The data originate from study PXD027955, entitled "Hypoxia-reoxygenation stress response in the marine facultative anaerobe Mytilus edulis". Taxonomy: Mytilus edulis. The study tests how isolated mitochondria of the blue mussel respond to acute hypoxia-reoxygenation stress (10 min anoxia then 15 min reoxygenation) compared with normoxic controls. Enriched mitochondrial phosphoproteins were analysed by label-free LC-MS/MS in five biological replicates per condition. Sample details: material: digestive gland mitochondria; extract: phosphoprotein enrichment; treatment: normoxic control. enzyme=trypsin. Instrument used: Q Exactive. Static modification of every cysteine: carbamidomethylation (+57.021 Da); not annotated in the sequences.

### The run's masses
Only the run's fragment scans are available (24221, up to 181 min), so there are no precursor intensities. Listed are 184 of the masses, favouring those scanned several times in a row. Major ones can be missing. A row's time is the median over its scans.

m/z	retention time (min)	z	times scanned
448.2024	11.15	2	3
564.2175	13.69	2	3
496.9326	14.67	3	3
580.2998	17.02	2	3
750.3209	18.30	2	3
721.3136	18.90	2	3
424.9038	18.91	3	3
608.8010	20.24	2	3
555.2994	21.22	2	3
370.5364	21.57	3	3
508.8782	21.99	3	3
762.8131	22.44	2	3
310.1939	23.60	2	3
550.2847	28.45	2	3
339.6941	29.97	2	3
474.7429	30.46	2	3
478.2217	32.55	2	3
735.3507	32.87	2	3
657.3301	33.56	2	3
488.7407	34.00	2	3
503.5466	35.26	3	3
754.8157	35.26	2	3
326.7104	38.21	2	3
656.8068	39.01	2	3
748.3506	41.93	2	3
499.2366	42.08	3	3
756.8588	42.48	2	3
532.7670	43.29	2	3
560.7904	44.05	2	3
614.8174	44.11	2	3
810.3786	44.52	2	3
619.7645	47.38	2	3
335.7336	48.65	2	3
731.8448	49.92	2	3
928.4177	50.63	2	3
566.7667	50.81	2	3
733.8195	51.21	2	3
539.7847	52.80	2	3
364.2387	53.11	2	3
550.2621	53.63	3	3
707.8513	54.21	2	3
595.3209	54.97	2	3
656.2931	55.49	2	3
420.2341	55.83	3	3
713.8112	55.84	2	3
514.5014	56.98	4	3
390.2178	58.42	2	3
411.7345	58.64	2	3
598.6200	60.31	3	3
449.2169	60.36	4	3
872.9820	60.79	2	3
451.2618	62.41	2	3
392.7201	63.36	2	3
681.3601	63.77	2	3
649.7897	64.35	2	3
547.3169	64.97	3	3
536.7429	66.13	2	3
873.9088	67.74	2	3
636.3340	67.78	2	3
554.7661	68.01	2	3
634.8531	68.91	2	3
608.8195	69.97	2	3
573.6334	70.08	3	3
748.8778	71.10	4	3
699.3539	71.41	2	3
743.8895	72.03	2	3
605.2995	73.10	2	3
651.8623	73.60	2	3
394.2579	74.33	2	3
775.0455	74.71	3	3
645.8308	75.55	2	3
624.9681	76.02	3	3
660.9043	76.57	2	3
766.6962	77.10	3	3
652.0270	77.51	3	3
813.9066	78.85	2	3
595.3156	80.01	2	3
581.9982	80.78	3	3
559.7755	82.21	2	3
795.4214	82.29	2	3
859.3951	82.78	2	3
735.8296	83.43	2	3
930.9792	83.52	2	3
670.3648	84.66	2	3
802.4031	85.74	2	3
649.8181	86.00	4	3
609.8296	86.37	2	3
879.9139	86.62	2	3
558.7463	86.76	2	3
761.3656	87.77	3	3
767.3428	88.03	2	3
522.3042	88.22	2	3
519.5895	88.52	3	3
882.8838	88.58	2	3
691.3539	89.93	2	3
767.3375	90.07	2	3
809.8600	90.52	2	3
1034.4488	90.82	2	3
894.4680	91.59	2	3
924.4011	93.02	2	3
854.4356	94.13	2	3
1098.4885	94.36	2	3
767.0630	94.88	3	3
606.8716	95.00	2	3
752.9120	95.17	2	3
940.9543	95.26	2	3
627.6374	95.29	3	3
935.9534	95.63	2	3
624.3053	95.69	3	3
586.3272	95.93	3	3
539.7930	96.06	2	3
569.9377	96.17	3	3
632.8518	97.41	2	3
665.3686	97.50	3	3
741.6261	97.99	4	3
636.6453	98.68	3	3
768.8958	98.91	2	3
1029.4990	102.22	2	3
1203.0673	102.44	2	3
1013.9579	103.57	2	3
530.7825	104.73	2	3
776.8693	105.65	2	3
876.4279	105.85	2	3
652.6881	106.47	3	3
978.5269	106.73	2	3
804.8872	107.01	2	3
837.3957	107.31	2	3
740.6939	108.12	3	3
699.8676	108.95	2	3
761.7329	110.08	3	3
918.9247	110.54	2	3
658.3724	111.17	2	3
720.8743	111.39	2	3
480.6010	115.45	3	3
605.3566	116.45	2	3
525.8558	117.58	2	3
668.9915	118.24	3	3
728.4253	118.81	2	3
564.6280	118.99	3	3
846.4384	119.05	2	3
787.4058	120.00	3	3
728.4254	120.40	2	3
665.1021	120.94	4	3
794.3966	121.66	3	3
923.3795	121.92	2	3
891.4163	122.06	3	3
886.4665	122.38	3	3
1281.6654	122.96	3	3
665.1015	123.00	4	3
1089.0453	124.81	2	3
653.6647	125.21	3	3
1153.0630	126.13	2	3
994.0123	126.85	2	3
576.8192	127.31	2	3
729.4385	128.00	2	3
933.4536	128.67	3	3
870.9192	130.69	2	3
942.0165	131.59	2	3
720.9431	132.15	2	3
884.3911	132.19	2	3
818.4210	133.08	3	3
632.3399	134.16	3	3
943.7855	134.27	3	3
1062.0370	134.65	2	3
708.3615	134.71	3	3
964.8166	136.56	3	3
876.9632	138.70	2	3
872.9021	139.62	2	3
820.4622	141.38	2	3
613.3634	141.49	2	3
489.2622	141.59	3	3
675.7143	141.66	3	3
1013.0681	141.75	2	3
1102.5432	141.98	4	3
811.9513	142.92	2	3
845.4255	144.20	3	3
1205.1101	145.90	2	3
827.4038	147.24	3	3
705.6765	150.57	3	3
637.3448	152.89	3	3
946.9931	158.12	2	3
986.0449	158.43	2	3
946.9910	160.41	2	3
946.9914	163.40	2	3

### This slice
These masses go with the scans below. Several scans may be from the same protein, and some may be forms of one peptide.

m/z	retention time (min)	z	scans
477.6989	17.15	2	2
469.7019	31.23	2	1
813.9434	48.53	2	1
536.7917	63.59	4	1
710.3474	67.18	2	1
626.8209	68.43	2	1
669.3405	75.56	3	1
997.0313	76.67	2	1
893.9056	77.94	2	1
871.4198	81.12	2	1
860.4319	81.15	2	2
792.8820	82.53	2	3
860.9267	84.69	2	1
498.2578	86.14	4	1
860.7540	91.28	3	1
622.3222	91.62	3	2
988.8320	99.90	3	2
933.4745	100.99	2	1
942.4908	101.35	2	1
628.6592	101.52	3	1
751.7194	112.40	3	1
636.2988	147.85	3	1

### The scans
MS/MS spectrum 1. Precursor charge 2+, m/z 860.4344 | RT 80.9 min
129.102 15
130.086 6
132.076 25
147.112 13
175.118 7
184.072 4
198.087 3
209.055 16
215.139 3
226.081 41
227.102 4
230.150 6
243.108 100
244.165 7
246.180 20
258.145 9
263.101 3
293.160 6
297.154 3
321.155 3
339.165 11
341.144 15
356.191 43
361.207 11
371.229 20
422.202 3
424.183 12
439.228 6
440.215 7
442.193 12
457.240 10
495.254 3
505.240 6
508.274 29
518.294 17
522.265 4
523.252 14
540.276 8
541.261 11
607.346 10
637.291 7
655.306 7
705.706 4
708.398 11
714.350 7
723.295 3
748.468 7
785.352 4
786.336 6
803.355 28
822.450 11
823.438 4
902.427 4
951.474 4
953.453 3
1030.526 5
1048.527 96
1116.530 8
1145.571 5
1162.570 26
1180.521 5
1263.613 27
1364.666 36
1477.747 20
Peak annotations: b2 = 243.11 | y9 = 1048.53 | b3 = 356.19 | b2-NH3 = 226.08 | y12 = 1364.67 | y4 = 508.27 | y11 = 1263.61 | y10 = 1162.57 | y2 = 246.18 | y13 = 1477.75 | int NPE = 341.14 | y1-H2O = 129.10 | y1 = 147.11 | int TNPE = 442.19 | y3 = 361.21 | b3-NH3 = 339.17 | b5-NH3 = 541.26 | y6 = 708.40 | b4 = 457.24 | y5 = 607.35 | b5-H2O = 540.28 | b4-NH3 = 440.22 | b6-NH3 = 655.31 | b4-H2O = 439.23 | y1-NH3 = 130.09 | y9-H2O = 1030.53 | int PE = 227.10 | y8 = 951.47 | int FD = 263.10 | int LT = 215.14
Sequence: NQLTTNPENTVFDVK
Certainty: firm, 99%
Runners-up: none
Source protein: HSPA5 (MEDL_40066, A0A8S3T5E1)

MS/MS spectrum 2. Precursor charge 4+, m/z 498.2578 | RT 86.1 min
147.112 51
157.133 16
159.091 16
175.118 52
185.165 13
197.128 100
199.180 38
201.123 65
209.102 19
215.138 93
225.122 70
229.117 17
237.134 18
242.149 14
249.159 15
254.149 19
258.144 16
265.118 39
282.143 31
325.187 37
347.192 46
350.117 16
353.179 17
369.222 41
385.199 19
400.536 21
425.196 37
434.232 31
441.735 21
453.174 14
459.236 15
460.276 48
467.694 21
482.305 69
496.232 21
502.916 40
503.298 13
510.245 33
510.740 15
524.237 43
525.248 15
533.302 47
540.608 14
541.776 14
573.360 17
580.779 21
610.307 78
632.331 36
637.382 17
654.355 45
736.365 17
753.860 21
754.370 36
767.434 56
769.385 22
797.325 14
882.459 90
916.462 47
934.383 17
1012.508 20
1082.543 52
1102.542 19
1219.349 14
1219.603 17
Peak annotations: a2 = 215.14 | y8 = 882.46 | y11(2+) = 610.31 | b2-H2O = 225.12 | y7 = 767.43 | y10 = 1082.54 | y1 = 147.11 | y4 = 460.28 | y3 = 347.19 | y14(3+) = 502.92 | int GMVH = 425.20 | b3-H2O = 282.14 | y8(2+) = 441.74 | y14(2+) = 753.86 | y5 = 573.36 | b4-H2O = 353.18 | y11 = 1219.60 | y2-H2O = 258.14 | int HAEN(+0.98) = 453.17 | int LGA = 242.15 | y10(2+) = 541.78 | y15(3+) = 540.61
Sequence: ELGALGMVHAEN(+0.98)GHLIAEK
Certainty: firm, 99%
Runners-up: none
Source protein: dihydropyrimidinase (MEDL_51072, A0A8S3UCQ4)

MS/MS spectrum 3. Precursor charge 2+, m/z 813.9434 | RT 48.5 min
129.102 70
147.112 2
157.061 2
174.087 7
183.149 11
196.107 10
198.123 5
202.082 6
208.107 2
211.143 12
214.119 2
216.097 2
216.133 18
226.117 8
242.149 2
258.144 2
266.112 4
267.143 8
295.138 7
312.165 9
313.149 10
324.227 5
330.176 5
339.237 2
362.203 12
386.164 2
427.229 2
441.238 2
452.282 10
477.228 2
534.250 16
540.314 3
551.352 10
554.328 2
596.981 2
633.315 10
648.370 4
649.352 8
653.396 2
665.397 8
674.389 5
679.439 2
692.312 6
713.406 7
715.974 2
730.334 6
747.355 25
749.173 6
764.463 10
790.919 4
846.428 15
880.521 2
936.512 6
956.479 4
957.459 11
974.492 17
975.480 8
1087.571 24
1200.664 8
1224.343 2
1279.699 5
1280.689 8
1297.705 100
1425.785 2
Peak annotations: y12 = 1297.71 | y1-H2O = 129.10 | y7 = 747.36 | y10 = 1087.57 | int SK = 216.13 | y9 = 974.49 | y5 = 534.25 | y8 = 846.43 | y3 = 362.20 | int PI = 211.14 | y9-NH3 = 957.46 | int PI-CO = 183.15 | int PIIQV = 551.35 | b3-NH3 = 313.15 | int PIIQ = 452.28 | y6 = 633.32 | b3-H2O = 312.17 | y11 = 1200.66 | y12-NH3 = 1280.69 | int PIIQVN = 665.40 | y12(2+) = 649.35 | y13(2+) = 713.41 | a2 = 174.09 | y7-NH3 = 730.33 | b2 = 202.08 | y12-H2O = 1279.70 | int PII = 324.23 | int SK-H2O = 198.12 | b3 = 330.18 | y9-H2O = 956.48 | b5 = 540.31 | int IQ = 242.15 | b6 = 653.40 | b4 = 427.23 | int VN = 214.12 | int KPI = 339.24 | y2-NH3 = 258.14 | b8 = 880.52 | y1 = 147.11 | y4 = 477.23 | int SQ = 216.10 | int NVGD = 386.16
Sequence: NSKPIIQVNVGDSQK
Certainty: firm, 99%
Runners-up: none
Source protein: HSPA5 (MEDL_40066, A0A8S3T5E1)

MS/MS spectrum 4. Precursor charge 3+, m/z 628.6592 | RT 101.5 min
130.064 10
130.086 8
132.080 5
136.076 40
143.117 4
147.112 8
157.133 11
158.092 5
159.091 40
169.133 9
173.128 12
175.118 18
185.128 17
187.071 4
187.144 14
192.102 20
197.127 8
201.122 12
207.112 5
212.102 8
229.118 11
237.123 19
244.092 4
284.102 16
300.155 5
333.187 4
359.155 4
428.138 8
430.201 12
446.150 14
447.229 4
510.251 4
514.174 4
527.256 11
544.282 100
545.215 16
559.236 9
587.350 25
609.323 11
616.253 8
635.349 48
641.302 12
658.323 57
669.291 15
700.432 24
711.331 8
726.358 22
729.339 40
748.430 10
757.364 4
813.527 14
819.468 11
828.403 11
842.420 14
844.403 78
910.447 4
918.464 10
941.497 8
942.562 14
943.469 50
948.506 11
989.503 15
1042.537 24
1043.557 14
Peak annotations: y5 = 544.28 | y7 = 844.40 | y6 = 658.32 | y8 = 943.47 | imm. W = 159.09 | b8 = 729.34 | y9 = 1042.54 | y1 = 175.12 | b2 = 185.13 | b9 = 842.42 | y4-NH3 = 430.20 | int DI-CO = 201.12 | y6-NH3 = 641.30 | int DI = 229.12 | y5-NH3 = 527.26 | a2 = 157.13 | b8-H2O = 711.33 | b10 = 941.50 | int NP = 212.10 | y1-NH3 = 158.09 | int ADI = 300.16 | y4 = 447.23 | y3 = 333.19 | int DA = 187.07 | int VGSD = 359.16
Sequence: IAVGSDADIVVWNPNASR
Certainty: firm, 99%
Runners-up: none
Source protein: dihydropyrimidinase (MEDL_51072, A0A8S3UCQ4)

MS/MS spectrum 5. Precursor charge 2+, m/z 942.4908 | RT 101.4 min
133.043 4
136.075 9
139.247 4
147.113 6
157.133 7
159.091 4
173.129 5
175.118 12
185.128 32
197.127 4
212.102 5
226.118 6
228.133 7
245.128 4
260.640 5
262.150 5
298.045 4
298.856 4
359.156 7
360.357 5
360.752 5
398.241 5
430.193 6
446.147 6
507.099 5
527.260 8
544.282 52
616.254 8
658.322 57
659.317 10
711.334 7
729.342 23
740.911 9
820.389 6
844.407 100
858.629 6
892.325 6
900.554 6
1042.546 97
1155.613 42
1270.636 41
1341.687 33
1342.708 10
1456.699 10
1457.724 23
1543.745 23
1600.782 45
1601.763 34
The same neutral mass as scan 4, in a different charge state and at about the same time. Shared peaks include scan 4's b2, b8, y1, y5, y6, y7 and y9.
Peak annotations: y7 = 844.41 | y9 = 1042.55 | y6 = 658.32 | y5 = 544.28 | y15 = 1600.78 | y10 = 1155.61 | y11 = 1270.64 | y12 = 1341.69 | b2 = 185.13 | b8 = 729.34 | y14 = 1543.75 | y1 = 175.12 | y13 = 1456.70 | y5-NH3 = 527.26 | int AVG = 228.13 | a2 = 157.13 | b8-H2O = 711.33 | int VGSD = 359.16 | int NP = 212.10 | y2 = 262.15 | y2-NH3 = 245.13 | imm. W = 159.09
Sequence: IAVGSDADIVVWNPNASR
Certainty: good, 90%
Runners-up: none
Source protein: dihydropyrimidinase (MEDL_51072, A0A8S3UCQ4)

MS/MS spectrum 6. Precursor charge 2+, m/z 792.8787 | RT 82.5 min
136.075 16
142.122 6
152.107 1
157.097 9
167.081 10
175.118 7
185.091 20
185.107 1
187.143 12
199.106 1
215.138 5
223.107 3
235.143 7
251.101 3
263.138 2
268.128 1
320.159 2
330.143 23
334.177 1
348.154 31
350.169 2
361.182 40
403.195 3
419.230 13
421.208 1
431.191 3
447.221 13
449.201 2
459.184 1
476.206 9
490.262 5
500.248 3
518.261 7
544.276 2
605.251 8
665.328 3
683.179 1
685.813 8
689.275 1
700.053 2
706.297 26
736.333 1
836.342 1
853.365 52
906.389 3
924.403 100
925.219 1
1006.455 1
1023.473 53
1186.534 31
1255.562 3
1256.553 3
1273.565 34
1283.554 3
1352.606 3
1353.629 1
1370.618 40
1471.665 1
Peak annotations: y8 = 924.40 | y9 = 1023.47 | y7 = 853.37 | y12 = 1370.62 | y3 = 361.18 | y11 = 1273.57 | y10 = 1186.53 | int PSY = 348.15 | y6 = 706.30 | int PSY-H2O = 330.14 | int PS = 185.09 | imm. Y = 136.08 | int PSYV = 447.22 | int VAFT = 419.23 | a2 = 187.14 | int PS-H2O = 167.08 | int PS-CO = 157.10 | y4 = 476.21 | y12(2+) = 685.81 | y5 = 605.25 | int PSYVA = 518.26 | y1 = 175.12 | int YV-CO = 235.14 | b2 = 215.14 | int SY-CO = 223.11 | int PSYVAF = 665.33 | y8-H2O = 906.39 | int SY = 251.10 | y12-H2O = 1352.61 | y11-H2O = 1255.56 | int TPSY = 449.20 | int AFT = 320.16 | int YV = 263.14 | int SYV = 350.17 | b5-H2O = 544.28 | y4-NH3 = 459.18 | int SYVA = 421.21 | int TP = 199.11 | y7-NH3 = 836.34 | int YVA = 334.18 | y13 = 1471.67 | y6-NH3 = 689.28 | y13(2+) = 736.33
Sequence: ITPSYVAFTEDGER
Certainty: firm, 98%
Runners-up: none
Source protein: HSPA5 (MEDL_40066, A0A8S3T5E1)

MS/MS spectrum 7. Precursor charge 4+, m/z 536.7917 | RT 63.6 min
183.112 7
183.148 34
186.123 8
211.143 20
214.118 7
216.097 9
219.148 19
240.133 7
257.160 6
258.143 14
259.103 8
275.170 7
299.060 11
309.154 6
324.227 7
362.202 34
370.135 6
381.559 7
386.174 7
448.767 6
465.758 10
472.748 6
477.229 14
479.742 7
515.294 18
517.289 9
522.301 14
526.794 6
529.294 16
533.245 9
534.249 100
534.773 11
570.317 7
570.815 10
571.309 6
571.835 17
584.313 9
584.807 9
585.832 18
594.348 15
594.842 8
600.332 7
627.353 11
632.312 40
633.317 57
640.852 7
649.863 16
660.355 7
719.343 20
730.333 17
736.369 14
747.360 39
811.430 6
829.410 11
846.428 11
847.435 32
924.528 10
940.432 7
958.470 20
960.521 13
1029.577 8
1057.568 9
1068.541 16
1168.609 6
Compared with scan 3, this peptide measures about 517.27 Da heavier. Shared peaks include scan 3's y3, y4, y5, y6, y7 and y8. Moved by the same mass: scan 3's b2 to 719.34 (b6 here), b3 to 847.44 (b7 here), b5 to 1057.57 (b9 here).
Peak annotations: y5 = 534.25 | y6 = 633.32 | b5 = 632.31 | y7 = 747.36 | int PI-CO = 183.15 | y3 = 362.20 | b7 = 847.44 | int PI = 211.14 | b6 = 719.34 | a2 = 219.15 | b10(2+) = 585.83 | y7-NH3 = 730.33 | b11(2+) = 649.86 | b9(2+) = 529.29 | y4 = 477.23 | y2-NH3 = 258.14 | y8 = 846.43 | int FNRN(+0.98) = 533.25 | b9 = 1057.57 | int SQ = 216.10 | b4 = 517.29 | a9 = 1029.58 | int VN-CO = 186.12 | y2 = 275.17 | int VN = 214.12 | b11-H2O(2+) = 640.85 | int NRN(+0.98) = 386.17 | int PII = 324.23 | b8(2+) = 472.75 | y2-H2O = 257.16
Sequence: VFNRN(+0.98)SKPIIQVNVGDSQK
Certainty: good, 85%
Runners-up: VFN(+0.98)RNSKPIIQVNVGDSQK, speculative, 15%
The fragments leave the site open.
Source protein: HSPA5 (MEDL_40066, A0A8S3T5E1)

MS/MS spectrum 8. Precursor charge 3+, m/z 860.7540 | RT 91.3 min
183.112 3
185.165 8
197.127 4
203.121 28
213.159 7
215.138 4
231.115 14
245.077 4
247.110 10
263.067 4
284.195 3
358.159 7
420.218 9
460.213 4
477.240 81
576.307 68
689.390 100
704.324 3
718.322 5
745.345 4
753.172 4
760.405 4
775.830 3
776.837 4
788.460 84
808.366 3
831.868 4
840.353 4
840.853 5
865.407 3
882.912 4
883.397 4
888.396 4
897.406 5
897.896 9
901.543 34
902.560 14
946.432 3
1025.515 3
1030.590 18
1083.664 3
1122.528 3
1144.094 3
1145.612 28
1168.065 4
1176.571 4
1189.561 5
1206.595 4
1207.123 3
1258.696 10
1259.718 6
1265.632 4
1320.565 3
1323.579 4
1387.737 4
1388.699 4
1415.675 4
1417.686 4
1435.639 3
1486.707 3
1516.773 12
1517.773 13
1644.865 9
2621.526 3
Peak annotations: y7 = 689.39 | y8 = 788.46 | y5 = 477.24 | y6 = 576.31 | y9 = 901.54 | a2 = 203.12 | y11 = 1145.61 | y10 = 1030.59 | b2 = 231.12 | y14 13C = 1517.77 | y14 = 1516.77 | y12 = 1258.70 | y4 = 420.22 | y15 = 1644.87 | int IV-CO = 185.17 | int EID = 358.16 | int IV = 213.16 | b12(2+) = 718.32 | b14(2+) 13C = 840.85 | int ED = 245.08 | y5-NH3 = 460.21 | y13 = 1387.74 | int DM(+15.99) = 263.07 | b14(2+) = 840.35 | b13(2+) = 775.83 | b12 = 1435.64 | b16(2+) = 946.43
Sequence: VMEDADM(+15.99)KKEEIDEIVLVGGSTR
Certainty: fair, 70%
Runners-up: VM(+15.99)EDADMKKEEIDEIVLVGGSTR, speculative, 30%
The fragments leave the site open.
Source protein: HSPA5 (MEDL_40066, A0A8S3T5E1)

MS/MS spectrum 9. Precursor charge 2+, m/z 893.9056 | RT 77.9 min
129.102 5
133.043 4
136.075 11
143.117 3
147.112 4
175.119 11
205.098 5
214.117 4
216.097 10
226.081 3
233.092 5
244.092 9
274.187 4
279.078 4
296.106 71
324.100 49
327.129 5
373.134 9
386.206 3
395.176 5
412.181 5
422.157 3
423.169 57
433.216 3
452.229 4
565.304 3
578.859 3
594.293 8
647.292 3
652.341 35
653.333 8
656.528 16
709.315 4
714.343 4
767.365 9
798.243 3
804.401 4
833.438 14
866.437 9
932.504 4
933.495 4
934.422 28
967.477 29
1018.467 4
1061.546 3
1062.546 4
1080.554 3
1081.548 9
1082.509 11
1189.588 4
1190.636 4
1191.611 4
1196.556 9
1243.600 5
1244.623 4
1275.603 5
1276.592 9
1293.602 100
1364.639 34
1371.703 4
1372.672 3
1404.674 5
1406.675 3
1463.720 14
Peak annotations: y11 = 1293.60 | a2 = 296.11 | b3 = 423.17 | b2 = 324.10 | y5 = 652.34 | y12 = 1364.64 | y8 = 967.48 | y13 = 1463.72 | y9 = 1082.51 | imm. Y = 136.08 | y1 = 175.12 | y7 = 866.44 | y10 = 1196.56 | y11-NH3 = 1276.59 | y6 = 767.37 | y11-H2O = 1275.60 | int PND = 327.13 | a3 = 395.18 | a1 = 133.04 | y3 = 452.23 | y4 = 565.30
Sequence: CYVAPNDTVDSIYNR
Certainty: firm, 99%
Runners-up: none
Source protein: 10-formyltetrahydrofolate dehydrogenase (MEDL_29283, A0A8S3S4L6)

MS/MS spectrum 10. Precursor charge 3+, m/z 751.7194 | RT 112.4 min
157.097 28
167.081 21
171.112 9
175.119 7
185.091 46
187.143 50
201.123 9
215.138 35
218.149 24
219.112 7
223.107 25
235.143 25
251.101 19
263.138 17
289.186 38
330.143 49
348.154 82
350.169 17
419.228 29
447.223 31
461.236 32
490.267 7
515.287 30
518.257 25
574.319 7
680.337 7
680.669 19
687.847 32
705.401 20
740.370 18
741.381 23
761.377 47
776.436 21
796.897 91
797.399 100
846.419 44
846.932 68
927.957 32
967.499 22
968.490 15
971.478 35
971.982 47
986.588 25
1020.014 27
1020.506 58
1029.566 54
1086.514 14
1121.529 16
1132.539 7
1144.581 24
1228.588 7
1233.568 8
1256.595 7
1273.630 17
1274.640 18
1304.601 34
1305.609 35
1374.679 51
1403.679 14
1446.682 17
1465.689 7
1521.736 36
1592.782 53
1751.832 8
Relative to scan 6, this peptide measures about 668.39 Da heavier. The peaks in common include that scan's b2. Shifted by that mass: scan 6's y3 to 1029.57 (y10 here), y4 to 1144.58 (y11 here), y5 to 1273.63 (y12 here), y6 to 1374.68 (y13 here), y7 to 1521.74 (y14 here).
Peak annotations: y15(2+) 13C = 797.40 | y15(2+) = 796.90 | int PSY = 348.15 | y10 = 1029.57 | y15 = 1592.78 | y13 = 1374.68 | a2 = 187.14 | int PSY-H2O = 330.14 | y14(2+) = 761.38 | y18(2+) 13C = 971.98 | int PS = 185.09 | y16(2+) = 846.42 | y3 = 289.19 | y14 = 1521.74 | y18(2+) = 971.48 | b2 = 215.14 | y5 = 461.24 | y17(2+) = 927.96 | y13(2+) = 687.85 | int PSYV = 447.22 | y10(2+) = 515.29 | int VAFT = 419.23 | int PS-CO = 157.10 | y19(2+) = 1020.01 | int PSYVA = 518.26 | int YV-CO = 235.14 | int SY-CO = 223.11 | y11 = 1144.58 | y2 = 218.15 | int PS-H2O = 167.08 | int SY = 251.10 | y12 13C = 1274.64 | y12 = 1273.63 | int YV = 263.14 | int SYV = 350.17 | int VA = 171.11 | y2-NH3 = 201.12 | y6 = 574.32 | y19(3+) = 680.34 | y12-NH3 = 1256.60 | int AF = 219.11
Sequence: ITPSYVAFTEDGERLIGDAAK
Certainty: firm, 99%
Runners-up: none
Source protein: HSPA5 (MEDL_40066, A0A8S3T5E1)

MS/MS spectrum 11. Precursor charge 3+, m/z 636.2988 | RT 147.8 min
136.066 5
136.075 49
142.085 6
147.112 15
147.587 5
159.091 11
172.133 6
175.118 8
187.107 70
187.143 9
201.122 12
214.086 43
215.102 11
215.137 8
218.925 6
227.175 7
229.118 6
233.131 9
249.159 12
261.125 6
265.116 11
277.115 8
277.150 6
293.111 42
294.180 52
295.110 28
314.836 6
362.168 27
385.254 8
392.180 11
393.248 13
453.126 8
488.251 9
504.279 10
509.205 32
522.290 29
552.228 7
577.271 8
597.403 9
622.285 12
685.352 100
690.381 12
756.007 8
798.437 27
Peak annotations: y5 = 685.35 | a2 = 187.11 | y2 = 294.18 | imm. Y = 136.08 | int YE = 293.11 | b4 = 509.21 | y4 = 522.29 | int FM(+15.99) = 295.11 | b3 = 362.17 | y6 = 798.44 | y1 = 147.11 | y3 = 393.25 | int EV-CO = 201.12 | b5 = 622.29 | int YEV = 392.18 | int YE-CO = 265.12 | b2 = 215.10 | y4-H2O = 504.28 | int M(+15.99)L-CO = 233.13 | int M(+15.99)L = 261.13 | int EV = 229.12 | y2-NH3 = 277.15
Sequence: DVFM(+15.99)LEDNELYEVFK
Certainty: firm, 99%
Runners-up: none
Source protein: dihydropyrimidinase (MEDL_51072, A0A8S3UCQ4)

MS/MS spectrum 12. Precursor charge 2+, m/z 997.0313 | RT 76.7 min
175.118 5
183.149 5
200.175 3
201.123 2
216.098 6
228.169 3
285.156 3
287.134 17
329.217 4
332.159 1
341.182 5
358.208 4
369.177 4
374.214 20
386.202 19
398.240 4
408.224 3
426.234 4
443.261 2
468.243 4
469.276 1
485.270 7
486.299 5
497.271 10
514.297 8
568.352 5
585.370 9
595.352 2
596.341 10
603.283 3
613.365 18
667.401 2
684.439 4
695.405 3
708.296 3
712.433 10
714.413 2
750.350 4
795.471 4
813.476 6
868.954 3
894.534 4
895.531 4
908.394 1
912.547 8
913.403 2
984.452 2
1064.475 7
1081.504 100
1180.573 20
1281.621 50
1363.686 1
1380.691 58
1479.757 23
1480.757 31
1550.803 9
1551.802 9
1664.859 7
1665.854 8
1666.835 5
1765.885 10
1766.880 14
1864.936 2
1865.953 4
Peak annotations: y9 = 1081.50 | y12 = 1380.69 | y11 = 1281.62 | y13 13C = 1480.76 | y13 = 1479.76 | y3 = 374.21 | y10 = 1180.57 | int VTNA = 386.20 | b6 = 613.37 | int TNA = 287.13 | y16 13C = 1766.88 | b5-NH3 = 497.27 | b6-NH3 = 596.34 | b7 = 712.43 | y16 = 1765.89 | y14 13C = 1551.80 | a6 = 585.37 | y14 = 1550.80 | b9 = 912.55 | b5 = 514.30 | y9-NH3 = 1064.48 | int TN = 216.10 | b8 = 813.48 | y1 = 175.12 | a5 = 486.30 | b3 = 329.22 | b8-H2O = 795.47 | b4-NH3 = 426.23 | y6 = 750.35 | b9-NH3 = 895.53 | y17 13C = 1865.95 | a7 = 684.44 | b9-H2O = 894.53 | int PAYFND = 708.30 | a2 = 200.18 | b7-NH3 = 695.41 | y5 = 603.28 | int NAV = 285.16 | b2 = 228.17 | y8 = 984.45 | y17 = 1864.94 | int VT = 201.12 | b6-H2O = 595.35 | b4 = 443.26 | int PAY = 332.16
Sequence: KVTNAVVTVPAYFNDAQR
Certainty: firm, 99%
Runners-up: none
Source protein: HSPA5 (MEDL_40066, A0A8S3T5E1)

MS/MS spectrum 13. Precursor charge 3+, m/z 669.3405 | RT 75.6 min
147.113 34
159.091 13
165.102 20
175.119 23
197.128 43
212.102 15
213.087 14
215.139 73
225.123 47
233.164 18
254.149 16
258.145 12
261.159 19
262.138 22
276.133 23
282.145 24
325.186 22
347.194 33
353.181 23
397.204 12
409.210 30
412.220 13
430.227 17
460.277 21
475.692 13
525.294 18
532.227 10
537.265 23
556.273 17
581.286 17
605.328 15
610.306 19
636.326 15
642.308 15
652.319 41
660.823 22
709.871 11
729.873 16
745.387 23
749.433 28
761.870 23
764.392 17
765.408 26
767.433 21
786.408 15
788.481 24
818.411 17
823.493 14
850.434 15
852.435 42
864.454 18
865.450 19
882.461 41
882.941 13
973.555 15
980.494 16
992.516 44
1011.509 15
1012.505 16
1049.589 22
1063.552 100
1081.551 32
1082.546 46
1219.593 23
Relative to scan 2, this peptide measures about 16.00 Da heavier. Shared peaks include that scan's y1, y3, y4, y7, y8, y10, y11 and y11(2+). Shifted by that mass, divided by the ion's charge: that scan's y14(2+) to 761.87.
Peak annotations: a2 = 215.14 | b2-H2O = 225.12 | y10 = 1082.55 | y8 = 882.46 | y1 = 147.11 | y3 = 347.19 | y7-H2O = 749.43 | b3-H2O = 282.15 | y14(2+) = 761.87 | y11 = 1219.59 | b4-H2O = 353.18 | y4 = 460.28 | y7 = 767.43 | y11(2+) = 610.31 | y8-NH3 = 865.45 | y8-H2O = 864.45 | y15(2+) = 818.41 | y14-CH4SO(2+) = 729.87 | y9 13C = 1012.51 | y15-CH4SO(2+) = 786.41 | y9 = 1011.51 | y2-H2O = 258.15
Sequence: ELGALGM(+15.99)VHAEN(+0.98)GHLIAEK
Certainty: firm, 98%
Runners-up: none
Source protein: dihydropyrimidinase (MEDL_51072, A0A8S3UCQ4)

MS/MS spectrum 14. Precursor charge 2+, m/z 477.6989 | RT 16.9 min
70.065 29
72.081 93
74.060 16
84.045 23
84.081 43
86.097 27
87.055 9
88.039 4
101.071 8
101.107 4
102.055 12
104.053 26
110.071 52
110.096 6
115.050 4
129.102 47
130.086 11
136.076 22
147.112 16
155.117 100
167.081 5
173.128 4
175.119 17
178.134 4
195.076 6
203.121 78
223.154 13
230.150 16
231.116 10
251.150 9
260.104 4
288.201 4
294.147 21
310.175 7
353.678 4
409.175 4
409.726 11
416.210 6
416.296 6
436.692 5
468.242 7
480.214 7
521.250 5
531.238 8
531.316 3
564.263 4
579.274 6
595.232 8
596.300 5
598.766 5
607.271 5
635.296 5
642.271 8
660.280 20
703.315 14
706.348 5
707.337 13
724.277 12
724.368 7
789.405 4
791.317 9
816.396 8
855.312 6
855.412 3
Peak annotations: imm. V = 72.08 | a2 = 203.12 | y1-H2O = 129.10 | imm. K-NH3 = 84.08 | imm. M = 104.05 | imm. E-H2O = 84.05 | y2 = 294.15 | y6-CH4SO = 660.28 | y1 = 147.11 | y2-CH4SO = 230.15 | y6 = 724.28 | imm. E = 102.06 | y1-NH3 = 130.09 | b2 = 231.12 | y7-CH4SO = 791.32 | y5-CH4SO = 531.24 | y5 = 595.23 | y4 = 480.21 | y4-CH4SO = 416.21 | y7 = 855.31 | imm. D = 88.04 | y3 = 409.18 | imm. K = 101.11
Sequence: VMEDADM(+15.99)K
Certainty: firm, 99%
Runners-up: none
Source protein: HSPA5 (MEDL_40066, A0A8S3T5E1)

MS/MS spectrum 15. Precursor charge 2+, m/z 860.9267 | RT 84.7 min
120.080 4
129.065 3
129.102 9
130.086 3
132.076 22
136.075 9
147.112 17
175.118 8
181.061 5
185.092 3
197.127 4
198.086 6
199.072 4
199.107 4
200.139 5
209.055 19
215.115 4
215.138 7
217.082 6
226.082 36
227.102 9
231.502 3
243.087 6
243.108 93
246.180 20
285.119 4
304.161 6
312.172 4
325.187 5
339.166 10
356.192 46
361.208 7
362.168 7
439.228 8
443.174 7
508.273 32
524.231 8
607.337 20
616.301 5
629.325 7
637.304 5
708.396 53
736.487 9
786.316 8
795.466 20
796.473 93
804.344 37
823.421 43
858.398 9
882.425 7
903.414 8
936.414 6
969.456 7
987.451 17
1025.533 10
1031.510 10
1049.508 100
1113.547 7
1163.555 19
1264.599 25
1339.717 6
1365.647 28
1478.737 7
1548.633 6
Relative to scan 1, this peptide measures about 0.98 Da heavier. Shared peaks include scan 1's b2, b3, y1, y2, y3, y4, y5 and y6. Moved by the same mass: scan 1's y9 to 1049.51, y10 to 1163.56, y11 to 1264.60, y12 to 1365.65, y13 to 1478.74.
Peak annotations: y9 = 1049.51 | b2 = 243.11 | y6 = 708.40 | b3 = 356.19 | y7 = 823.42 | b2-NH3 = 226.08 | y4 = 508.27 | y12 = 1365.65 | y11 = 1264.60 | y5 = 607.34 | y2 = 246.18 | y10 = 1163.56 | y1 = 147.11 | y9-H2O = 1031.51 | b3-NH3 = 339.17 | int PE = 227.10 | y1-H2O = 129.10 | b4-H2O = 439.23 | int VFD = 362.17 | int PEN(+0.98)T = 443.17 | y3 = 361.21 | int LT = 215.14 | y13 = 1478.74 | int N(+0.98)T = 217.08 | int N(+0.98)T-H2O = 199.07 | imm. F = 120.08 | a2 = 215.12 | int PE-CO = 199.11 | int LT-H2O = 197.13 | y1-NH3 = 130.09
Sequence: NQLTTNPEN(+0.98)TVFDVK
Certainty: firm, 99%
Runners-up: none
Source protein: HSPA5 (MEDL_40066, A0A8S3T5E1)

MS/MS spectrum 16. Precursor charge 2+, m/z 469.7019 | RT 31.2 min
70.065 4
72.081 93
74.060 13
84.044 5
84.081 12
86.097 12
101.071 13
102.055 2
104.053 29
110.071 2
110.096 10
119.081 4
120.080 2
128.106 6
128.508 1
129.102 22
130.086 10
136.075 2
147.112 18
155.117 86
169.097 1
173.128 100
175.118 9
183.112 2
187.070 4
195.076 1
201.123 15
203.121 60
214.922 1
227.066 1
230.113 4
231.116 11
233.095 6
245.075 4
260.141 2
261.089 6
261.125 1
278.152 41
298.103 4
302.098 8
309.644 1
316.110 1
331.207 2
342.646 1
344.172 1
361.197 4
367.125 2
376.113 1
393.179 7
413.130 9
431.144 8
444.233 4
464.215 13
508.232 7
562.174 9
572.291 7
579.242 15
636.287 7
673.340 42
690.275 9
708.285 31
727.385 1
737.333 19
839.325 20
Relative to scan 14, the neutral mass is about 15.99 Da lighter. The peaks in common include scan 14's b2 and y1. Moved by the same mass: that scan's y2 to 278.15, y3 to 393.18, y4 to 464.22, y5 to 579.24, y6 to 708.29.
Peak annotations: imm. V = 72.08 | a2 = 203.12 | y2 = 278.15 | y6 = 708.29 | imm. M = 104.05 | y1-H2O = 129.10 | y7 = 839.33 | y1 = 147.11 | y5 = 579.24 | y4 = 464.22 | imm. K-NH3 = 84.08 | b2 = 231.12 | y1-NH3 = 130.09 | y6-H2O = 690.28 | int DAD = 302.10 | y3 = 393.18 | int ME = 261.09 | int ME-CO = 233.10 | imm. E-H2O = 84.04 | int DA = 187.07 | int EDA-H2O = 298.10 | int ED = 245.08 | y2-H2O = 260.14 | imm. E = 102.06 | int ED-H2O = 227.07 | y2-NH3 = 261.13 | int EDA = 316.11 | int MED = 376.11
Sequence: VMEDADMK
Certainty: firm, 99%
Runners-up: none
Source protein: HSPA5 (MEDL_40066, A0A8S3T5E1)

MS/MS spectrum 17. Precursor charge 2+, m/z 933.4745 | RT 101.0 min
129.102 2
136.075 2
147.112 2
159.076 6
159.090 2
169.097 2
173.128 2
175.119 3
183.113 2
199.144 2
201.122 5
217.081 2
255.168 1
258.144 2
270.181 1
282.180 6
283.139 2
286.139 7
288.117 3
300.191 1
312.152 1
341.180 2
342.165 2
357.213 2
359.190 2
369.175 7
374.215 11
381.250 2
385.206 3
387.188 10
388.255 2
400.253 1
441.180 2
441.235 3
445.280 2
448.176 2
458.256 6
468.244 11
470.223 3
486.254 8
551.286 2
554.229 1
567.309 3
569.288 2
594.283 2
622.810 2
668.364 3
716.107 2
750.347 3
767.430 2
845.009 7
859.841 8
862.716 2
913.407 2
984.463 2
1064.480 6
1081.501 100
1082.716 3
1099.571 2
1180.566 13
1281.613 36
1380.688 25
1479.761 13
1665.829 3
Against scan 12, the neutral mass is about 127.11 Da lighter. Recurring here: that scan's y3, y6, y8, y9, y10, y11, y12 and y13. Moved by the same mass: that scan's b5 to 387.19 (b4 here), b6 to 486.25 (b5 here).
Peak annotations: y9 = 1081.50 | y11 = 1281.61 | y12 = 1380.69 | y10 = 1180.57 | y13 = 1479.76 | b5-H2O = 468.24 | y3 = 374.22 | b4 = 387.19 | b5 = 486.25 | b4-H2O = 369.18 | int N(+0.98)AV = 286.14 | y9-NH3 = 1064.48 | int VVT-H2O = 282.18 | a5 = 458.26 | b2 = 201.12 | int TN(+0.98)A = 288.12 | b7-H2O = 668.36 | y15 = 1665.83 | int N(+0.98)AVV = 385.21 | y1 = 175.12 | y6 = 750.35 | b6-H2O = 567.31 | imm. Y = 136.08 | y7 = 913.41 | int TN(+0.98) = 217.08 | b2-H2O = 183.11 | b8-H2O = 767.43 | y8 = 984.46 | int PA = 169.10 | b11-NH3 = 1099.57 | a2 = 173.13 | int VV = 199.14 | a4 = 359.19 | int VVT = 300.19 | int AVV = 270.18
Sequence: VTN(+0.98)AVVTVPAYFNDAQR
Certainty: firm, 98%
Runners-up: none
Source protein: HSPA5 (MEDL_40066, A0A8S3T5E1)

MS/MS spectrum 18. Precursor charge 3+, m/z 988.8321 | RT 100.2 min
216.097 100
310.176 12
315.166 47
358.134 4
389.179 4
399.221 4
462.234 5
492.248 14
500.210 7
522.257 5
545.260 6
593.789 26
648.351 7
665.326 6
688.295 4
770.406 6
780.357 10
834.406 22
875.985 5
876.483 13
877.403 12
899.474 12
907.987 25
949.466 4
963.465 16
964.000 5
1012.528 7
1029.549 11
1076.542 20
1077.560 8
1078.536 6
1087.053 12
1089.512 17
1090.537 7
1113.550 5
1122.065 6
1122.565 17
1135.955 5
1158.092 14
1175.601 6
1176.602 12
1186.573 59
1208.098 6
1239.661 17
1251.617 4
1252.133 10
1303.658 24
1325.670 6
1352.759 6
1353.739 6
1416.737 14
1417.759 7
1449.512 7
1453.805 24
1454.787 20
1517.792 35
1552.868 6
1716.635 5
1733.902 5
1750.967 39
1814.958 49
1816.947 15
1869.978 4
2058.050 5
Peak annotations: b2 = 216.10 | y16 = 1814.96 | b3 = 315.17 | y16-CH4SO = 1750.97 | y13 = 1517.79 | y16(2+) = 907.99 | y13-CH4SO = 1453.81 | y11 = 1303.66 | y7 = 834.41 | y9 = 1076.54 | y20(2+) = 1122.57 | y11-CH4SO = 1239.66 | y8 = 963.47 | y4 = 492.25 | y12 = 1416.74 | y21(2+) = 1158.09 | y19(2+) = 1087.05 | y16-NH3(2+) = 899.47 | y18(2+) = 1029.55 | y23(2+) = 1252.13 | y5 = 648.35 | y24(2+) = 1325.67 | y19-NH3(2+) = 1078.54 | y10 = 1175.60 | y14-CH4SO = 1552.87 | y12-CH4SO = 1352.76 | b4 = 462.23 | y16-CH4SO(2+) = 875.99 | y20-H2O(2+) = 1113.55 | y18 = 2058.05 | int PTVT = 399.22
Sequence: SQVFSTAADN(+0.98)QPTVTIQVLEGERPM(+15.99)TK
Certainty: tentative, 50%
Runners-up: SQVFSTAADNQ(+0.98)PTVTIQVLEGERPM(+15.99)TK, speculative, 25%; SQVFSTAADNQPTVTIQVLEGERPM(+15.99)TK as its M+1 isotope, speculative, 20%
Source protein: HSPA5 (MEDL_40066, A0A8S3T5E1)

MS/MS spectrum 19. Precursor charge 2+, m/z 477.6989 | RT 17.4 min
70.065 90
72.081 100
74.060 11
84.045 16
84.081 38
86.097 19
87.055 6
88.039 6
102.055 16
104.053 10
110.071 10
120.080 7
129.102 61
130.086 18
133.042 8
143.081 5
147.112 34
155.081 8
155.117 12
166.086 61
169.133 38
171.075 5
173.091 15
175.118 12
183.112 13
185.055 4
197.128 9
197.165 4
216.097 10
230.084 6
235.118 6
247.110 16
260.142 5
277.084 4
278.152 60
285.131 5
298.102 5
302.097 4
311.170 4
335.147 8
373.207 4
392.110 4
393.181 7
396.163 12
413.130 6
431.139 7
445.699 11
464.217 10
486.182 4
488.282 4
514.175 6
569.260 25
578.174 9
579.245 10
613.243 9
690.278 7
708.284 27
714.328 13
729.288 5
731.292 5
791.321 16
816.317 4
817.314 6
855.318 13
Compared with scan 16, this peptide measures about 15.99 Da heavier. The peaks in common include that scan's y1, y2, y3, y4, y5 and y6. Shifted by that mass: that scan's b2 to 247.11, y7 to 855.32.
Peak annotations: imm. V = 72.08 | y1-H2O = 129.10 | y2 = 278.15 | imm. K-NH3 = 84.08 | y1 = 147.11 | y6 = 708.28 | y1-NH3 = 130.09 | imm. E-H2O = 84.05 | y7-CH4SO = 791.32 | imm. E = 102.06 | b2 = 247.11 | y7 = 855.32 | b2-CH4SO = 183.11 | parent-CH4SO(2+) = 445.70 | y5 = 579.25 | y4 = 464.22 | imm. M = 104.05 | b6-CH4SO = 613.24 | y6-H2O = 690.28 | int EDAD = 431.14 | y3 = 393.18 | imm. D = 88.04 | y2-H2O = 260.14 | int M(+15.99)ED = 392.11 | int DAD = 302.10
Sequence: VM(+15.99)EDADMK
Certainty: firm, 99%
Runners-up: none
Source protein: HSPA5 (MEDL_40066, A0A8S3T5E1)

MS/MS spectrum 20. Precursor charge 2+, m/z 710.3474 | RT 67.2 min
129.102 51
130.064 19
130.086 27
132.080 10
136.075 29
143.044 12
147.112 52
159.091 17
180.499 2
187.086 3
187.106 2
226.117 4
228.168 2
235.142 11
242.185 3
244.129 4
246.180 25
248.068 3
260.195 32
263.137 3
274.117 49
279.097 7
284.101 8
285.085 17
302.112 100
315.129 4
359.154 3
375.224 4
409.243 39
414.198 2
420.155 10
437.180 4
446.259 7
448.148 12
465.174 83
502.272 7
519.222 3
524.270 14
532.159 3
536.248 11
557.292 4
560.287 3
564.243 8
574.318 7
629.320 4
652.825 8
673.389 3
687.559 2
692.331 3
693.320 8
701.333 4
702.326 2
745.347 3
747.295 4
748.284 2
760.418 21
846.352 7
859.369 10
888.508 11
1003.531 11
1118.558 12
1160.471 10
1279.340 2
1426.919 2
Peak annotations: b2 = 302.11 | y1 = 147.11 | y1-H2O = 129.10 | a2 = 274.12 | y2 = 260.20 | y1-NH3 = 130.09 | y7 = 760.42 | imm. W = 159.09 | y10 = 1118.56 | y8 = 888.51 | y9 = 1003.53 | b10 = 1160.47 | b2-H2O = 284.10 | y11(2+) = 652.83 | y4 = 446.26 | y5 = 574.32 | b7 = 846.35 | y9(2+) = 502.27 | int QAD = 315.13 | b6 = 747.30 | y3 = 375.22 | int DK = 244.13 | parent-H2O(2+) = 701.33 | y5-NH3 = 557.29 | int DDK = 359.15 | y2-H2O = 242.19 | b4 = 532.16 | y6 = 673.39 | int SV = 187.11 | int VQAD = 414.20
Sequence: DWDDKSVQADIK
Certainty: good, 90%
Runners-up: none
Source protein: HSPA5 (MEDL_40066, A0A8S3T5E1)

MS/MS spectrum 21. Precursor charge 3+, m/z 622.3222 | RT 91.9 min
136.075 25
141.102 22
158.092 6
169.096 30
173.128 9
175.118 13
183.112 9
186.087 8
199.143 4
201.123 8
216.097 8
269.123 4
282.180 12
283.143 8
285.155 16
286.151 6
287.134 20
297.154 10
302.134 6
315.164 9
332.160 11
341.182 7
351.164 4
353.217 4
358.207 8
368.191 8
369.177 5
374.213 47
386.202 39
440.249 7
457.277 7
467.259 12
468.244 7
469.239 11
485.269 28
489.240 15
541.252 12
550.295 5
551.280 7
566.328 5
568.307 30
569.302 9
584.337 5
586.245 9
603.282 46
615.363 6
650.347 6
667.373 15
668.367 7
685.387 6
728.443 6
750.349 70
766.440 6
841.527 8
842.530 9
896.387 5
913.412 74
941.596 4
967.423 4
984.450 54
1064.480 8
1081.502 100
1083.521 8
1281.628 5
Compared with scan 17, this peptide measures about 0.99 Da lighter. Recurring here: that scan's b2, y1, y3, y6, y7, y8, y9 and y11. Moved by the same mass: that scan's b4 to 386.20, b5 to 485.27.
Peak annotations: y9 = 1081.50 | y7 = 913.41 | y6 = 750.35 | y8 = 984.45 | y3 = 374.21 | y5 = 603.28 | b4 = 386.20 | int PA = 169.10 | b5 = 485.27 | imm. Y = 136.08 | int PA-CO = 141.10 | int TNA = 287.13 | int NAV = 285.16 | y4 = 489.24 | b7-H2O = 667.37 | y1 = 175.12 | y9(2+) = 541.25 | b5-H2O = 467.26 | int PAY = 332.16 | b3-H2O = 297.15 | a2 = 173.13 | b3 = 315.16 | b2-H2O = 183.11 | b2 = 201.12 | int TN = 216.10 | b4-H2O = 368.19 | y9-NH3 = 1064.48 | a4 = 358.21 | int NA = 186.09 | b5-NH3 = 468.24 | a5 = 457.28 | y2-NH3 = 286.15 | b7 = 685.39 | b8-H2O = 766.44 | y1-NH3 = 158.09 | b4-NH3 = 369.18 | b6 = 584.34 | b6-H2O = 566.33 | y7-NH3 = 896.39 | y11 = 1281.63 | y8-NH3 = 967.42 | int TNA-H2O = 269.12 | int VV = 199.14
Sequence: VTNAVVTVPAYFNDAQR
Certainty: firm, 99%
Runners-up: none
Source protein: HSPA5 (MEDL_40066, A0A8S3T5E1)

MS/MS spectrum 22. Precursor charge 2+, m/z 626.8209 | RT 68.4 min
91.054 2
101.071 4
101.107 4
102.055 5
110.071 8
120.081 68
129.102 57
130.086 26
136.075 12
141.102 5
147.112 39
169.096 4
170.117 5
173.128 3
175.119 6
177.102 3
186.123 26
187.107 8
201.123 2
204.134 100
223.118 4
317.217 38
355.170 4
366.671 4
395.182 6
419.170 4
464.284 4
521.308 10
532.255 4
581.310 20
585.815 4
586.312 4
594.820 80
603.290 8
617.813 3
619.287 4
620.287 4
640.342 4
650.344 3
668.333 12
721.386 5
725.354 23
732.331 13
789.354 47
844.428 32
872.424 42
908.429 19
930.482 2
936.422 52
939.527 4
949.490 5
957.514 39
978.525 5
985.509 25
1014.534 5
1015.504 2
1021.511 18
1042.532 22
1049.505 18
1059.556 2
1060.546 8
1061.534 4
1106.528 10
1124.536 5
Peak annotations: y2 = 204.13 | parent-CH4SO(2+) = 594.82 | imm. F = 120.08 | y1-H2O = 129.10 | b8 = 936.42 | b7 = 789.35 | b8-CH4SO = 872.42 | y1 = 147.11 | y3 = 317.22 | y1-NH3 = 130.09 | y2-H2O = 186.12 | b9-CH4SO = 985.51 | b7-CH4SO = 725.35 | b10-CH4SO = 1042.53 | a8 = 908.43 | a9 = 1021.51 | b9 = 1049.51 | b6 = 732.33 | b6-CH4SO = 668.33 | y5 = 521.31 | b10 = 1106.53 | y2-NH3 = 187.11 | b5 = 603.29 | b7(2+) = 395.18 | y7 = 721.39 | imm. E = 102.06 | y9 = 949.49 | y4 = 464.28 | b4 = 532.26 | b3 = 419.17 | b6(2+) = 366.67 | b3-CH4SO = 355.17 | imm. K = 101.11 | y6 = 650.34 | parent-H2O(2+) = 617.81
Sequence: M(+15.99)RDIAEGFLGK
Certainty: firm, 99%
Runners-up: none
Source protein: HSPA5 (MEDL_40066, A0A8S3T5E1)

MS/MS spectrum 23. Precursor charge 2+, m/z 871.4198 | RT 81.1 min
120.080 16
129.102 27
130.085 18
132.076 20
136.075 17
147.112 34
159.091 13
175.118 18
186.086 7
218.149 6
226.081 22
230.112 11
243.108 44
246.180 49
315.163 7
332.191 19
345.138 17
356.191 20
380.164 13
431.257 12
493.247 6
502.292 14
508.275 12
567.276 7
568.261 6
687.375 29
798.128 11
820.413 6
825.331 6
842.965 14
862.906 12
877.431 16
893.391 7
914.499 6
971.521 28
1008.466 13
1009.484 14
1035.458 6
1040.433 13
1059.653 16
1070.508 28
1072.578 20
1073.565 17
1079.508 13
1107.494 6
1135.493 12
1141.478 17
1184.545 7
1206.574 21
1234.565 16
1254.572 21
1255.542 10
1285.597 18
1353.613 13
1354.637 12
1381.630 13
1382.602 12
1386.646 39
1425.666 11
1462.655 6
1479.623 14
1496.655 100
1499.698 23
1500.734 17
Against scan 1, this peptide measures about 21.97 Da heavier. Shared peaks include that scan's b2, b3, y1, y2 and y4. Shifted by that mass: that scan's y9 to 1070.51, y10 to 1184.55, y11 to 1285.60, y12 to 1386.65.
Peak annotations: b13 = 1496.66 | y2 = 246.18 | b2 = 243.11 | y12 = 1386.65 | y1 = 147.11 | y9 = 1070.51 | y1-H2O = 129.10 | b2-NH3 = 226.08 | a11 = 1206.57 | b3 = 356.19 | y1-NH3 = 130.09 | y11 = 1285.60 | imm. F = 120.08 | b11 = 1234.57 | b13-NH3 = 1479.62 | b12 = 1381.63 | parent-NH3(2+) = 862.91 | b10 = 1135.49 | y4 = 508.28 | y10 = 1184.55 | int NTV = 315.16 | a10 = 1107.49
Sequence: NQLTTNPENTVFDVK plus a sodium ion in place of a proton (+21.982 Da), site not determined
Certainty: good, 90%
Runners-up: none
Source protein: HSPA5 (MEDL_40066, A0A8S3T5E1)

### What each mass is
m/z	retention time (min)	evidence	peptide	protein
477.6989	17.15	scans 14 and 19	VM(+15.99)EDADMK	HSPA5 (A0A8S3T5E1)
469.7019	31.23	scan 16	VMEDADMK	HSPA5 (A0A8S3T5E1)
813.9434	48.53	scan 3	NSKPIIQVNVGDSQK	HSPA5 (A0A8S3T5E1)
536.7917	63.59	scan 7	VFNRN(+0.98)SKPIIQVNVGDSQK (site uncertain)	HSPA5 (A0A8S3T5E1)
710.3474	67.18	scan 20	DWDDKSVQADIK	HSPA5 (A0A8S3T5E1)
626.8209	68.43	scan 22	M(+15.99)RDIAEGFLGK	HSPA5 (A0A8S3T5E1)
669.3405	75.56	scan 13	ELGALGM(+15.99)VHAEN(+0.98)GHLIAEK	dihydropyrimidinase (A0A8S3UCQ4)
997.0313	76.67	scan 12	KVTNAVVTVPAYFNDAQR	HSPA5 (A0A8S3T5E1)
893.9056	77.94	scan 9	CYVAPNDTVDSIYNR	10-formyltetrahydrofolate dehydrogenase (A0A8S3S4L6)
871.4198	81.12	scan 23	NQLTTNPENTVFDVK + a sodium ion in place of a proton (+21.982 Da) (site open)	HSPA5 (A0A8S3T5E1)
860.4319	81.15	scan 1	NQLTTNPENTVFDVK	HSPA5 (A0A8S3T5E1)
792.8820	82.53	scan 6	ITPSYVAFTEDGER	HSPA5 (A0A8S3T5E1)
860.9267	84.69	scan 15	NQLTTNPEN(+0.98)TVFDVK	HSPA5 (A0A8S3T5E1)
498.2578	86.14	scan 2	ELGALGMVHAEN(+0.98)GHLIAEK	dihydropyrimidinase (A0A8S3UCQ4)
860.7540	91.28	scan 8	VMEDADM(+15.99)KKEEIDEIVLVGGSTR (site uncertain)	HSPA5 (A0A8S3T5E1)
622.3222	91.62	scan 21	VTNAVVTVPAYFNDAQR	HSPA5 (A0A8S3T5E1)
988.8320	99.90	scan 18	SQVFSTAADN(+0.98)QPTVTIQVLEGERPM(+15.99)TK (modification uncertain)	HSPA5 (A0A8S3T5E1)
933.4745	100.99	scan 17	VTN(+0.98)AVVTVPAYFNDAQR	HSPA5 (A0A8S3T5E1)
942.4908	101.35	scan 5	IAVGSDADIVVWNPNASR	dihydropyrimidinase (A0A8S3UCQ4)
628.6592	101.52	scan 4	IAVGSDADIVVWNPNASR	dihydropyrimidinase (A0A8S3UCQ4)
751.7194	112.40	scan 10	ITPSYVAFTEDGERLIGDAAK	HSPA5 (A0A8S3T5E1)
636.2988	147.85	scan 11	DVFM(+15.99)LEDNELYEVFK	dihydropyrimidinase (A0A8S3UCQ4)

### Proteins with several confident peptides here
- Scans 1, 3, 6, 7, 8, 10, 12, 14, 15, 16, 17, 18, 19, 20, 21, 22 and 23: 12 peptides of HSPA5 (MEDL_40066, A0A8S3T5E1). These scans cover residues 79-114, 120-131, 137-155, 170-198, 362-384 and 465-491 of its 679 residues.
- Scans 2, 4, 5, 11 and 13: 3 peptides of dihydropyrimidinase (MEDL_51072, A0A8S3UCQ4). These scans cover residues 175-189, 193-211 and 391-408 of its 587 residues.